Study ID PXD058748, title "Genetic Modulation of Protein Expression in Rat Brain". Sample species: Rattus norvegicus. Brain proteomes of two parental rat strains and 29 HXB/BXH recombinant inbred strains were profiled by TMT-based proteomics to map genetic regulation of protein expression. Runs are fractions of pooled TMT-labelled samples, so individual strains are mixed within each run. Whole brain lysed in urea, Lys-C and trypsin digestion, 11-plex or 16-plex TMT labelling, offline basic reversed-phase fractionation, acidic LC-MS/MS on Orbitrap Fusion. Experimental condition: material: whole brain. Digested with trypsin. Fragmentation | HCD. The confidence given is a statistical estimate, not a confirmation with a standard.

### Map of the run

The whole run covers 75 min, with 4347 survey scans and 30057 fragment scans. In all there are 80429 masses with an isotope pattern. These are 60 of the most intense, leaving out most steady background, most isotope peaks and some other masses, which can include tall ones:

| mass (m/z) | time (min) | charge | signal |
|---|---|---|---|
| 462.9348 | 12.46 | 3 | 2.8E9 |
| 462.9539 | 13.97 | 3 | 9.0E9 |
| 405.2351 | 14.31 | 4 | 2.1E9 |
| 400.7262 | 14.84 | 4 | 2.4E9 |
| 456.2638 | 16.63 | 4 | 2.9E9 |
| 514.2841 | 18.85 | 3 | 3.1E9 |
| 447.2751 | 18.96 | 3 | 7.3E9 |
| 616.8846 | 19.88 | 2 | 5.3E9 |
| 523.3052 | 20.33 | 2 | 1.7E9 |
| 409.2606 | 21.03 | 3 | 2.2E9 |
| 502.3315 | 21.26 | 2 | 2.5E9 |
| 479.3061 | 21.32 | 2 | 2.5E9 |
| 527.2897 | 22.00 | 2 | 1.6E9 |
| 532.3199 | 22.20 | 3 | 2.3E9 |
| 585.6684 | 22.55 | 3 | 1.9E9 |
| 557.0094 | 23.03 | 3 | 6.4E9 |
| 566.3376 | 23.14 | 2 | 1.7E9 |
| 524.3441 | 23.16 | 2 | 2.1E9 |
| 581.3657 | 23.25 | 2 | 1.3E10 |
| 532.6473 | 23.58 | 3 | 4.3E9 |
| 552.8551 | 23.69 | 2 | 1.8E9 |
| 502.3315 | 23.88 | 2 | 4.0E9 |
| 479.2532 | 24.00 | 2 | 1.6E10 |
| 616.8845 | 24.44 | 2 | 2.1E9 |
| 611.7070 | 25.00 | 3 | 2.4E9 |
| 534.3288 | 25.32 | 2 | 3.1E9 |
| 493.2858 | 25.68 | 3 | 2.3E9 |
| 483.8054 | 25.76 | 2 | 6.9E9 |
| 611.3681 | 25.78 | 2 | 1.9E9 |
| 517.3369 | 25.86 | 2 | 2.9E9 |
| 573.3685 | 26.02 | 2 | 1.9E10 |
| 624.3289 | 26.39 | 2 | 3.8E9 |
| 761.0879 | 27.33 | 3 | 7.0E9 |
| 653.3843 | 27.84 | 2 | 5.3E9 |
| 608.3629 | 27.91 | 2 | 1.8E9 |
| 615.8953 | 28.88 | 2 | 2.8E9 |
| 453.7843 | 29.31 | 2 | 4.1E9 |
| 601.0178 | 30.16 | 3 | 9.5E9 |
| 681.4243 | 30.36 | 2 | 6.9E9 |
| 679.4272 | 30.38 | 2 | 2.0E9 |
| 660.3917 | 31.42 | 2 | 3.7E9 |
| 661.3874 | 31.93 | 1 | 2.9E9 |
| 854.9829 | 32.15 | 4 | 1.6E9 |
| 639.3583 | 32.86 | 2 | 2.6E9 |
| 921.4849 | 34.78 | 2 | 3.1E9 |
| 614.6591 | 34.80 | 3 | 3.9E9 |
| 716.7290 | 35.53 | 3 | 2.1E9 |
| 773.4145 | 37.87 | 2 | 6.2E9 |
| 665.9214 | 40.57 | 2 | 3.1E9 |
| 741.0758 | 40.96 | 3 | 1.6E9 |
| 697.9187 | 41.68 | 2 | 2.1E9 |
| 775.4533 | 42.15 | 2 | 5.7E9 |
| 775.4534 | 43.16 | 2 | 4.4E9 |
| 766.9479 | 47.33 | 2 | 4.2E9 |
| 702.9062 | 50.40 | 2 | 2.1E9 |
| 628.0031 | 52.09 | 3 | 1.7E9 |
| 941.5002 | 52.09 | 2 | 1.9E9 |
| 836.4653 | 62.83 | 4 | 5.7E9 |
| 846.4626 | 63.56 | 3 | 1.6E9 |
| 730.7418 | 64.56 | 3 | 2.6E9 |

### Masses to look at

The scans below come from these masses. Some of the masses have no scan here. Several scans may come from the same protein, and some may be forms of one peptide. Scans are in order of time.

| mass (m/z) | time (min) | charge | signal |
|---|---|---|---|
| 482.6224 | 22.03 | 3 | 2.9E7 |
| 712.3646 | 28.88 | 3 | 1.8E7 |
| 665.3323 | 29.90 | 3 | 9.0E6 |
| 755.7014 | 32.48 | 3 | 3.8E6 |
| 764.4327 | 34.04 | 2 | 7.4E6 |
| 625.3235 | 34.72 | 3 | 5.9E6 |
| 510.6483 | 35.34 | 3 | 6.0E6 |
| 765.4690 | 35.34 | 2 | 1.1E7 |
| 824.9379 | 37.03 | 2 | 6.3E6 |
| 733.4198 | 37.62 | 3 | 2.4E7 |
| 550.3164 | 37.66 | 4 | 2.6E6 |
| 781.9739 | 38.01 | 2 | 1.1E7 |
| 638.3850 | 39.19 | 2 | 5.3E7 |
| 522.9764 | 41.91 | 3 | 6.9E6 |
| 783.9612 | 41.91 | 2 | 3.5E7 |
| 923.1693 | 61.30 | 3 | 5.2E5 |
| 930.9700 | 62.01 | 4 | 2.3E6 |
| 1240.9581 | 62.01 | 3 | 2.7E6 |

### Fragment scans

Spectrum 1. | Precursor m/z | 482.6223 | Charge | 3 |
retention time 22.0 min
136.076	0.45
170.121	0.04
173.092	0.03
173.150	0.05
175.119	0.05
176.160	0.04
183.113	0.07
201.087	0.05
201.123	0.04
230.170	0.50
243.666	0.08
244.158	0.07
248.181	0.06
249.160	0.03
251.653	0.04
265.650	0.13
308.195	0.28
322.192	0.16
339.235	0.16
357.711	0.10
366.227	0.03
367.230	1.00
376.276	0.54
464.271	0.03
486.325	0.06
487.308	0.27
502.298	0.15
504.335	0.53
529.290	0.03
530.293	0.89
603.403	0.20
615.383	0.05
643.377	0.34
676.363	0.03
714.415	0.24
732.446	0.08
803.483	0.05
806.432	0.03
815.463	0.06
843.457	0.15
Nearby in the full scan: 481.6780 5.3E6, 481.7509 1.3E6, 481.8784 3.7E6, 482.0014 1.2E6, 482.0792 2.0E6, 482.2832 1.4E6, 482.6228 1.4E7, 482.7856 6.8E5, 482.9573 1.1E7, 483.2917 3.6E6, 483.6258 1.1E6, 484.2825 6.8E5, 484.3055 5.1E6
Top hit: (tmt)-HYLAEVQK(tmt)
P(correct): 99%
Peak assignments:
mz,ion
367.230,b1
530.293,b2
376.276,y1
504.335,y2
230.170,intact tag
136.076,Imm-Y
643.377,b3
487.308,y2-NH3
714.415,b4
603.403,y3
339.235,a1
322.192,b3++
502.298,a2
843.457,b5
265.650,b2++
357.711,b4++
732.446,y4
244.158,y2-NH3++
486.325,y2-H2O
815.463,a5
615.383,a3
803.483,y5
201.087,internal AE
173.092,internal AE-CO

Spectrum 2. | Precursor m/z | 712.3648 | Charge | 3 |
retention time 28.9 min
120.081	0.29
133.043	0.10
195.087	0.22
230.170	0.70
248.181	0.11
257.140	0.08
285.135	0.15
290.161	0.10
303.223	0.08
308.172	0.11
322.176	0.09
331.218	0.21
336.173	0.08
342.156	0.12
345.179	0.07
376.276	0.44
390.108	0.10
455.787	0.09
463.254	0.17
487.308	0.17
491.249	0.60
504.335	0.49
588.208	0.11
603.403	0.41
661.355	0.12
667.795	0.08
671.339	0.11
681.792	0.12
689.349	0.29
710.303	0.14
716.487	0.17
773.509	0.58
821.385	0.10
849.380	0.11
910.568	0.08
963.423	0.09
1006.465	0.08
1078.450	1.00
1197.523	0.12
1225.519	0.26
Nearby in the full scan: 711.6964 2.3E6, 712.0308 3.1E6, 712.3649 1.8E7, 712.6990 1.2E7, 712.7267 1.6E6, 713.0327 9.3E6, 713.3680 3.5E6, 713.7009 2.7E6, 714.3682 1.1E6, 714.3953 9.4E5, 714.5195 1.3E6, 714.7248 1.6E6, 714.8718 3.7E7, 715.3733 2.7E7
Top hit: (tmt)-TC(cam)PTC(cam)NDFHGLVQK(tmt)
P(correct): 99%
Peak assignments:
mz,ion
1078.450,b7
230.170,intact tag
491.249,b2
773.509,y5
504.335,y2
376.276,y1
603.403,y3
120.081,Imm-F
689.349,b4
1225.519,b8
195.087,internal HG
331.218,b1
463.254,a2
487.308,y2-NH3
716.487,y4
285.135,internal FH
710.303,b10++
1197.523,a8
342.156,internal FHG
681.792,b9++
661.355,a4
849.380,b5
588.208,internal PTC(cam)ND
308.172,internal HGL
671.339,b4-H2O
390.108,internal C(cam)ND
821.385,a5
133.043,Imm-C(cam)
455.787,y6++
963.423,b6
257.140,internal FH-CO
910.568,y6
303.223,a1

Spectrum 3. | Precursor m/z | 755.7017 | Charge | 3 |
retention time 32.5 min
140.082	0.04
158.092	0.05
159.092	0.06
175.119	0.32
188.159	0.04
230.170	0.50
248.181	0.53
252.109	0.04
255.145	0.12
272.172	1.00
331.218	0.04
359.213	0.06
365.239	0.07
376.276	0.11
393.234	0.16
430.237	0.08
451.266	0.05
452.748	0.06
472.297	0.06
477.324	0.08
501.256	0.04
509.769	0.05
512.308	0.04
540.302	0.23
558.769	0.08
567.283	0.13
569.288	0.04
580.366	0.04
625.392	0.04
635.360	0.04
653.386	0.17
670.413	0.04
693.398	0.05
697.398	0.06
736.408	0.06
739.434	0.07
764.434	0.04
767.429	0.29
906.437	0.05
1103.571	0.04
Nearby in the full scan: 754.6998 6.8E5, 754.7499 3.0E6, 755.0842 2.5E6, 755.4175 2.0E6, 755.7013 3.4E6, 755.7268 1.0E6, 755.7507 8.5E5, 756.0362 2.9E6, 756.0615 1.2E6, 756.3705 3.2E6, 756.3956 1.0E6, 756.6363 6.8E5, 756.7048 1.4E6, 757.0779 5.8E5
Top hit: (tmt)-YFLNHNDQTTTWQDPR
P(correct): 99%
Peak assignments:
mz,ion
272.172,y2
230.170,intact tag
175.119,y1
767.429,b4
540.302,b2
653.386,b3
393.234,b1
567.283,b7++
255.145,y2-NH3
558.769,b7-NH3++
365.239,a1
739.434,a4
452.748,b5++
159.092,Imm-W
509.769,b6++
158.092,y1-NH3
625.392,a3
512.308,a2
252.109,internal NH
501.256,b6-NH3++

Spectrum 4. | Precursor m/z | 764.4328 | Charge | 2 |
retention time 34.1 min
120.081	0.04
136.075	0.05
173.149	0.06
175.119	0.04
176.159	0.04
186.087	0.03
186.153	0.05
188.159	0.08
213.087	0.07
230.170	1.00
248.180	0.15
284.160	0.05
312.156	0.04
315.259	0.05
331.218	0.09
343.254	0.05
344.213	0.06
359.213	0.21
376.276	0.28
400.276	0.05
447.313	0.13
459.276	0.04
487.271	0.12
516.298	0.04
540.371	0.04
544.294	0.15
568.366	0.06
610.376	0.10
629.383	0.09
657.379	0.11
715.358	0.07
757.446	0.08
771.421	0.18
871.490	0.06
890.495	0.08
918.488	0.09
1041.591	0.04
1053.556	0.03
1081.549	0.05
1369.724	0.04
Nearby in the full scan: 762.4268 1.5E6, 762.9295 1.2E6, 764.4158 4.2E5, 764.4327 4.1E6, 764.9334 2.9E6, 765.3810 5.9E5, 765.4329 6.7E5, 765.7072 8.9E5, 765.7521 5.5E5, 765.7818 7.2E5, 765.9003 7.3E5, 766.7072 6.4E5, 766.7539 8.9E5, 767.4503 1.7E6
Top hit: (tmt)-EQGLNFYAK(tmt)
P(correct): 99%
Peak assignments:
mz,ion
230.170,intact tag
376.276,y1
359.213,b1
771.421,b5
544.294,b3
447.313,y2
487.271,b2
657.379,b4
610.376,y3
331.218,a1
918.488,b6
629.383,a4
757.446,y4
890.495,a6
871.490,y5
1081.549,b7
136.075,Imm-Y
459.276,a2
120.081,Imm-F
516.298,a3
1041.591,y7
1053.556,a7
186.087,internal QG

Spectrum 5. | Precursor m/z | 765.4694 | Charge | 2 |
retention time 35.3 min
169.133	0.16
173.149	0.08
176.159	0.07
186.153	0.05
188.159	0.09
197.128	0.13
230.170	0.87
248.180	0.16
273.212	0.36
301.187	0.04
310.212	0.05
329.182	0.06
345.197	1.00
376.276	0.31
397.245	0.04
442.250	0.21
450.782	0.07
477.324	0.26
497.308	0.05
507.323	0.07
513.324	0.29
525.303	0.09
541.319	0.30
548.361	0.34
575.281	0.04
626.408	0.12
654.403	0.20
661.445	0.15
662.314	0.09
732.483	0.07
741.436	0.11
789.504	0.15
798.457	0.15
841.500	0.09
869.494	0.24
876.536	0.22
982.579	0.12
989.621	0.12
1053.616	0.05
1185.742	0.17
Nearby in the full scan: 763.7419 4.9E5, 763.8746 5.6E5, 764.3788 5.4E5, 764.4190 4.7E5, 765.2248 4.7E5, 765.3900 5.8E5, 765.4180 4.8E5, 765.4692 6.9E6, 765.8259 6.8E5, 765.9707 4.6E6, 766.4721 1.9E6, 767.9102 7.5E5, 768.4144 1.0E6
Top hit: (tmt)-DPVLSGAIATK(tmt)
P(correct): 99%
Peak assignments:
mz,ion
345.197,b1
230.170,intact tag
548.361,y3
376.276,y1
541.319,b3
513.324,a3
477.324,y2
869.494,b7
876.536,y7
442.250,b2
654.403,b4
1185.742,y10
169.133,internal PV-CO
661.445,y4
798.457,b6
789.504,y6
197.128,internal PV
989.621,y8
626.408,a4
982.579,b8
741.436,b5
841.500,a7
525.303,internal PVLSGA
732.483,y5
329.182,internal LSGA
1053.616,b9
310.212,internal PVL
397.245,internal PVLS

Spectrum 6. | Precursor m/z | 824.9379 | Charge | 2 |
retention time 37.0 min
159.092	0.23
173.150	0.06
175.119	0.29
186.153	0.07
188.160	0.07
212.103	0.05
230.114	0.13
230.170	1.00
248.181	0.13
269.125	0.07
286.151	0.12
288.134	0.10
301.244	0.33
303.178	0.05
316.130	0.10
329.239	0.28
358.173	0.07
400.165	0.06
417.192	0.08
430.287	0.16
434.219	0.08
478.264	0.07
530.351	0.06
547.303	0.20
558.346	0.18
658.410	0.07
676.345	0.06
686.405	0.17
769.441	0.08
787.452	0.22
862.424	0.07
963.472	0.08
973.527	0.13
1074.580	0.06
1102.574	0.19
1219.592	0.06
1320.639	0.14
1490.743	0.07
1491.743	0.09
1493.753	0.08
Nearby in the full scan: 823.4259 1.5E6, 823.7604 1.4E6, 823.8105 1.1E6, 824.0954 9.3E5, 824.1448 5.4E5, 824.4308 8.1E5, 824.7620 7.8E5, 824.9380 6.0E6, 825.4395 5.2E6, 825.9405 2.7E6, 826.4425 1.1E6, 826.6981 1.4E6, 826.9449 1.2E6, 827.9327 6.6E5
Top hit: (tmt)-VTQQTWEIMQR
P(correct): 99%
Peak assignments:
mz,ion
230.170,intact tag
301.244,a1
175.119,y1
329.239,b1
159.092,Imm-W
787.452,b5
547.303,y4
1102.574,b7
558.346,b3
686.405,b4
430.287,b2
1320.639,y10
973.527,b6
230.114,internal TQ
286.151,y2-NH3
316.130,internal WE
288.134,internal TW
963.472,y7
417.192,y3-NH3
769.441,b5-H2O
434.219,y3
658.410,a4
358.173,internal TQQ
862.424,y6
1074.580,a7
530.351,a3
676.345,y5
1219.592,y9
303.178,y2
212.103,internal TQ-H2O

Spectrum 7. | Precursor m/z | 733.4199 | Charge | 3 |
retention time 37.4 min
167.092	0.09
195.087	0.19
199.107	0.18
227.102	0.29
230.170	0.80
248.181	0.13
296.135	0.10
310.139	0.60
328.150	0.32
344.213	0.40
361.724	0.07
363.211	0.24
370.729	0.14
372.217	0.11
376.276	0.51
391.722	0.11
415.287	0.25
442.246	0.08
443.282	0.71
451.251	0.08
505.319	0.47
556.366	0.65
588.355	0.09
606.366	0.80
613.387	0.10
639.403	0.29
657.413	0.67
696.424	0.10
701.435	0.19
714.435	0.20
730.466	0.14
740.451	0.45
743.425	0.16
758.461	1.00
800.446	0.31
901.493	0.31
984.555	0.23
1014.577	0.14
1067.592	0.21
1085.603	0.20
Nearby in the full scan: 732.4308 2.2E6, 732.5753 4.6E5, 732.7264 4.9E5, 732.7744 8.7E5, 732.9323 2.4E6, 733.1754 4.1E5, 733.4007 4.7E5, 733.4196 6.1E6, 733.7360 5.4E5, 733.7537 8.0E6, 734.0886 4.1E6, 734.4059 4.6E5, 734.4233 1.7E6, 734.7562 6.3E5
Top hit: (tmt)-NVLTTPETVLTGHTEK(tmt)
P(correct): 99%
Peak assignments:
mz,ion
758.461,b5
606.366,y3
230.170,intact tag
443.282,b2
657.413,b4
556.366,b3
310.139,internal TPE-H2O
376.276,y1
505.319,y2
740.451,b5-H2O
344.213,b1
328.150,internal TPE
800.446,y5
901.493,y6
227.102,internal PE
639.403,b4-H2O
415.287,a2
363.211,y4-H2O++
984.555,b7
1067.592,b8-H2O
1085.603,b8
195.087,internal GH
199.107,internal TP
743.425,y4
1014.577,y7
730.466,a5
372.217,y4++
391.722,y5-H2O++
296.135,internal TGH
588.355,y3-H2O
167.092,internal GH-CO
451.251,y6++
442.246,y6-H2O++

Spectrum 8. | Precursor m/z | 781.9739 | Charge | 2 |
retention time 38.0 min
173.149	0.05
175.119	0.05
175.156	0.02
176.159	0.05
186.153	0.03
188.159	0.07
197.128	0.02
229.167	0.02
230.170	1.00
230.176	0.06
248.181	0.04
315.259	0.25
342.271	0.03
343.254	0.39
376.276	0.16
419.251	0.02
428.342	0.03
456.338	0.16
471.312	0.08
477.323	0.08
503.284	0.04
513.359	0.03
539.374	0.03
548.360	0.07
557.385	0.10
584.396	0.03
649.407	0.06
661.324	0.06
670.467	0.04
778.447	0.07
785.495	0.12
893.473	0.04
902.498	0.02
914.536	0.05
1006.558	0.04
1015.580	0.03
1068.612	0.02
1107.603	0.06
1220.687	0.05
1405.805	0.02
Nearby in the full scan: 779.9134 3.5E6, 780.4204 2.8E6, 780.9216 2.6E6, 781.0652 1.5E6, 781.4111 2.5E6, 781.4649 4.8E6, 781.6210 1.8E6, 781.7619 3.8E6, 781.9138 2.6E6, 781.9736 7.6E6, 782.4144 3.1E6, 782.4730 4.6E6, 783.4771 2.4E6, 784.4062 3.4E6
Top hit: (tmt)-IITLDETATK(tmt)
P(correct): 99%
Peak assignments:
mz,ion
230.170,intact tag
343.254,b1
315.259,a1
376.276,y1
456.338,b2
785.495,b5
557.385,b3
477.323,y2
778.447,y5
548.360,y3
1107.603,y8
649.407,y4
914.536,b6
1220.687,y9
670.467,b4
1006.558,y7
893.473,y6
539.374,b3-H2O
428.342,a2
1015.580,b7
1068.612,b8-H2O

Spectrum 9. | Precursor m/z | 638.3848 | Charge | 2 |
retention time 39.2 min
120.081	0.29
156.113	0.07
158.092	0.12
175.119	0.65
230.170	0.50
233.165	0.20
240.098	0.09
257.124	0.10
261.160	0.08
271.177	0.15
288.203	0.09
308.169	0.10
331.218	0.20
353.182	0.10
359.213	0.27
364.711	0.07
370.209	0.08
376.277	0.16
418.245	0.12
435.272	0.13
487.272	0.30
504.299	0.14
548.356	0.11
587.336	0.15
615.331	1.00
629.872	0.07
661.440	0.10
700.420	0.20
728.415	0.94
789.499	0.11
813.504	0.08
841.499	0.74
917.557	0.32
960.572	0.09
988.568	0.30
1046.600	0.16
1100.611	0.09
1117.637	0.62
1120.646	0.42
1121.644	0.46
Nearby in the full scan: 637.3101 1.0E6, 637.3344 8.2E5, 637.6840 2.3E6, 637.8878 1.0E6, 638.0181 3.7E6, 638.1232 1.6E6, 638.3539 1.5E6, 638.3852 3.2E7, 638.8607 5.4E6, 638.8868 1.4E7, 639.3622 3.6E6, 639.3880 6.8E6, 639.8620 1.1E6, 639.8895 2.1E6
Top hit: (tmt)-EQQLLFIR
P(correct): 99%
Peak assignments:
mz,ion
615.331,b3
728.415,b4
841.499,b5
175.119,y1
230.170,intact tag
917.557,y7
487.272,b2
988.568,b6
120.081,Imm-F
359.213,b1
233.165,internal LF-CO
700.420,a4
587.336,a3
271.177,y2-NH3
435.272,y3
158.092,y1-NH3
418.245,y3-NH3
548.356,y4
789.499,y6
257.124,internal QQ
661.440,y5
288.203,y2
960.572,a6
813.504,a5
370.209,internal QQL
261.160,internal LF
629.872,precursor-NH3++

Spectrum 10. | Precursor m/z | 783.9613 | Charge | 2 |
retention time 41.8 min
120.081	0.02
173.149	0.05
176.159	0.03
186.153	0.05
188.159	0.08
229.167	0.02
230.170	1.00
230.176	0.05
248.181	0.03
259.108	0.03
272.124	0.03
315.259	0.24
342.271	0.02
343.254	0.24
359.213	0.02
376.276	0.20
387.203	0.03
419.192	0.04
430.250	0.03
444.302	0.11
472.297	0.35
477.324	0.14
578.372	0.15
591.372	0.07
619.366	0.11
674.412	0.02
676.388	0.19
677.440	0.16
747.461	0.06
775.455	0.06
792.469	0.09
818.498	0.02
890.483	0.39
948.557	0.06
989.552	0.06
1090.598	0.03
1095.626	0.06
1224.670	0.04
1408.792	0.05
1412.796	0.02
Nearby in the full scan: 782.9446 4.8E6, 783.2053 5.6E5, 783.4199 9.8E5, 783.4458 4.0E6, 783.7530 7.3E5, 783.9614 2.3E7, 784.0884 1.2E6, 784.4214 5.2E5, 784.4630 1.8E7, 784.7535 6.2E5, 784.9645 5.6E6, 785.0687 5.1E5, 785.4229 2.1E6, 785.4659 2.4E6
Top hit: (tmt)-IEFGVDVTTK(tmt)
P(correct): 99%
Peak assignments:
mz,ion
230.170,intact tag
890.483,b6
472.297,b2
315.259,a1
343.254,b1
376.276,y1
676.388,b4
677.440,y4
578.372,y3
477.324,y2
444.302,a2
619.366,b3
792.469,y5
591.372,a3
747.461,a5
775.455,b5
989.552,b7
948.557,y7
1095.626,y8
1224.670,y9
419.192,internal FGVD
272.124,internal GVD
1090.598,b8
120.081,Imm-F

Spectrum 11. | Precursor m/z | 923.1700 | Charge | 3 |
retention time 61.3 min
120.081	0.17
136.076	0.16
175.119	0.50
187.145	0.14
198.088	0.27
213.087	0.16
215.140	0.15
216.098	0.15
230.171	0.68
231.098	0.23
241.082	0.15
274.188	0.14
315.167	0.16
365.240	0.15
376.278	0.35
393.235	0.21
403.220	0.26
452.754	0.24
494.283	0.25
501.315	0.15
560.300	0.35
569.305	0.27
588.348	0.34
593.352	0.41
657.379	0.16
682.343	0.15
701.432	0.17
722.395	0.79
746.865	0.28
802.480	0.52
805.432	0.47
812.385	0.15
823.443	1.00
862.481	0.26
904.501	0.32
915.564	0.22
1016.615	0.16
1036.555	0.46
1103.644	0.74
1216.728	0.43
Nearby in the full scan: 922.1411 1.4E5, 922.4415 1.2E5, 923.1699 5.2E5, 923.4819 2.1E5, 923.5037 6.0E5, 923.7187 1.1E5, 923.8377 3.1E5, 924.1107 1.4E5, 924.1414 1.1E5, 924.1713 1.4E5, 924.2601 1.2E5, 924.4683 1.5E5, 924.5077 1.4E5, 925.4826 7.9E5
Top hit: (tmt)-YTVETVNTEEGVISTLTISNIVR
P(correct): 99%
Peak assignments:
mz,ion
823.443,b5
722.395,b4
1103.644,y10
230.171,intact tag
802.480,y7
175.119,y1
805.432,b5-H2O
1036.555,b7
1216.728,y11
593.352,b3
588.348,y5
904.501,b6-H2O
198.088,internal NT-H2O
403.220,internal STLT
494.283,b2
231.098,internal ET
915.564,y8
393.235,b1
701.432,y6
213.087,internal ET-H2O
136.076,Imm-Y
315.167,internal TVN
1016.615,y9
365.240,a1
501.315,y4
216.098,internal NT
215.140,internal TL
187.145,internal TL-CO
274.188,y2

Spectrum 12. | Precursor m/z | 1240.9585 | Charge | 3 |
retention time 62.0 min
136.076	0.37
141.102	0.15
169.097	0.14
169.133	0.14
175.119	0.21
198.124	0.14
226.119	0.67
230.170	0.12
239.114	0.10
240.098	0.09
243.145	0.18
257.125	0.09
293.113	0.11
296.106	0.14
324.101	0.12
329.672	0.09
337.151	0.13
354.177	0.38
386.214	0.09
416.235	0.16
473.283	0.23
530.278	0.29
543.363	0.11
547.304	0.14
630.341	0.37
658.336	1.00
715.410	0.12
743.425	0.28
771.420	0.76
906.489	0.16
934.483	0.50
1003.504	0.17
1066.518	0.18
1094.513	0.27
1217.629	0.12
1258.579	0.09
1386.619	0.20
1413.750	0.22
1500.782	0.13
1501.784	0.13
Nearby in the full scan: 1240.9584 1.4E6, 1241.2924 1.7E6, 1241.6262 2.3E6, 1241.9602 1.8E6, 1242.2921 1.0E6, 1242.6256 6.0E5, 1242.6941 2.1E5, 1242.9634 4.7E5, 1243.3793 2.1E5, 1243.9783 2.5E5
Top hit: (tmt)-GENQLYC(cam)YEVTPQQPALSPVTQC(cam)ILENALR
P(correct): 90%
Peak assignments:
mz,ion
658.336,b4
771.420,b5
226.119,internal PQ
934.483,b6
354.177,internal PQQ
630.341,a4
136.076,Imm-Y
530.278,b3
743.425,a5
1094.513,b7
473.283,y4
1413.750,y12
175.119,y1
1386.619,b9
1066.518,a7
416.235,b2
906.489,a6
141.102,internal PA-CO
169.097,internal PA
296.106,internal YC(cam)-CO
198.124,internal PQ-CO
1501.784,y13 13C
1500.782,y13
1217.629,y10
230.170,intact tag
324.101,internal YC(cam)
715.410,y6
293.113,internal YE
257.125,internal QQ

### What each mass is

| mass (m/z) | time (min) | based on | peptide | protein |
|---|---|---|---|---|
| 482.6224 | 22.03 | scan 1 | (tmt)-HYLAEVQK(tmt) | Chkb |
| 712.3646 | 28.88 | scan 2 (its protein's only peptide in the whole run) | (tmt)-TC(cam)PTC(cam)NDFHGLVQK(tmt) | Nell2 (rests on one peptide) |
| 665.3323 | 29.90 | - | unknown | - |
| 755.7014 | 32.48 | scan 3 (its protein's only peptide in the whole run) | (tmt)-YFLNHNDQTTTWQDPR | Yap1 (rests on one peptide) |
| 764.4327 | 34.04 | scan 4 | (tmt)-EQGLNFYAK(tmt) | Ogfrl1 |
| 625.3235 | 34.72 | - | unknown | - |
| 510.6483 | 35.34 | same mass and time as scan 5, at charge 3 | (tmt)-DPVLSGAIATK(tmt) | Chkb |
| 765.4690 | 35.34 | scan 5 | (tmt)-DPVLSGAIATK(tmt) | Chkb |
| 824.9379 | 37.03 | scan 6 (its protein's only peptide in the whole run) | (tmt)-VTQQTWEIMQR | Gsdmd (rests on one peptide) |
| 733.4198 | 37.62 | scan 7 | (tmt)-NVLTTPETVLTGHTEK(tmt) | Coro7 |
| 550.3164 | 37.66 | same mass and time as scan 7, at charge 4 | (tmt)-NVLTTPETVLTGHTEK(tmt) | Coro7 |
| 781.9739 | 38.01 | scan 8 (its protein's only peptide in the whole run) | (tmt)-IITLDETATK(tmt) | Spta1 (rests on one peptide) |
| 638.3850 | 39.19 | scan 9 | (tmt)-EQQLLFIR | Chkb |
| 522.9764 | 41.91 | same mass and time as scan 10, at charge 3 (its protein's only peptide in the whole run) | (tmt)-IEFGVDVTTK(tmt) | Paics (rests on one peptide) |
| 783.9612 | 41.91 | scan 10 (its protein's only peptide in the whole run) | (tmt)-IEFGVDVTTK(tmt) | Paics (rests on one peptide) |
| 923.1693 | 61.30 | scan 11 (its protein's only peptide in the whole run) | (tmt)-YTVETVNTEEGVISTLTISNIVR | Kirrel3 (rests on one peptide) |
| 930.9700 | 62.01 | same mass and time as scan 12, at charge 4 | (tmt)-GENQLYC(cam)YEVTPQQPALSPVTQC(cam)ILENALR | Coro7 |
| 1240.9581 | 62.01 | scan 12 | (tmt)-GENQLYC(cam)YEVTPQQPALSPVTQC(cam)ILENALR | Coro7 |

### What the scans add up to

- Scans 1, 5 and 9: 3 peptides of Choline/ethanolamine kinase (Chkb, O54783). These scans cover residues 160-170 and 307-322 of its 394 residues.
- Scans 7 and 12: 2 peptides of Coronin-7 (Coro7, O35828). These scans cover residues 281-310 and 578-593 of its 922 residues.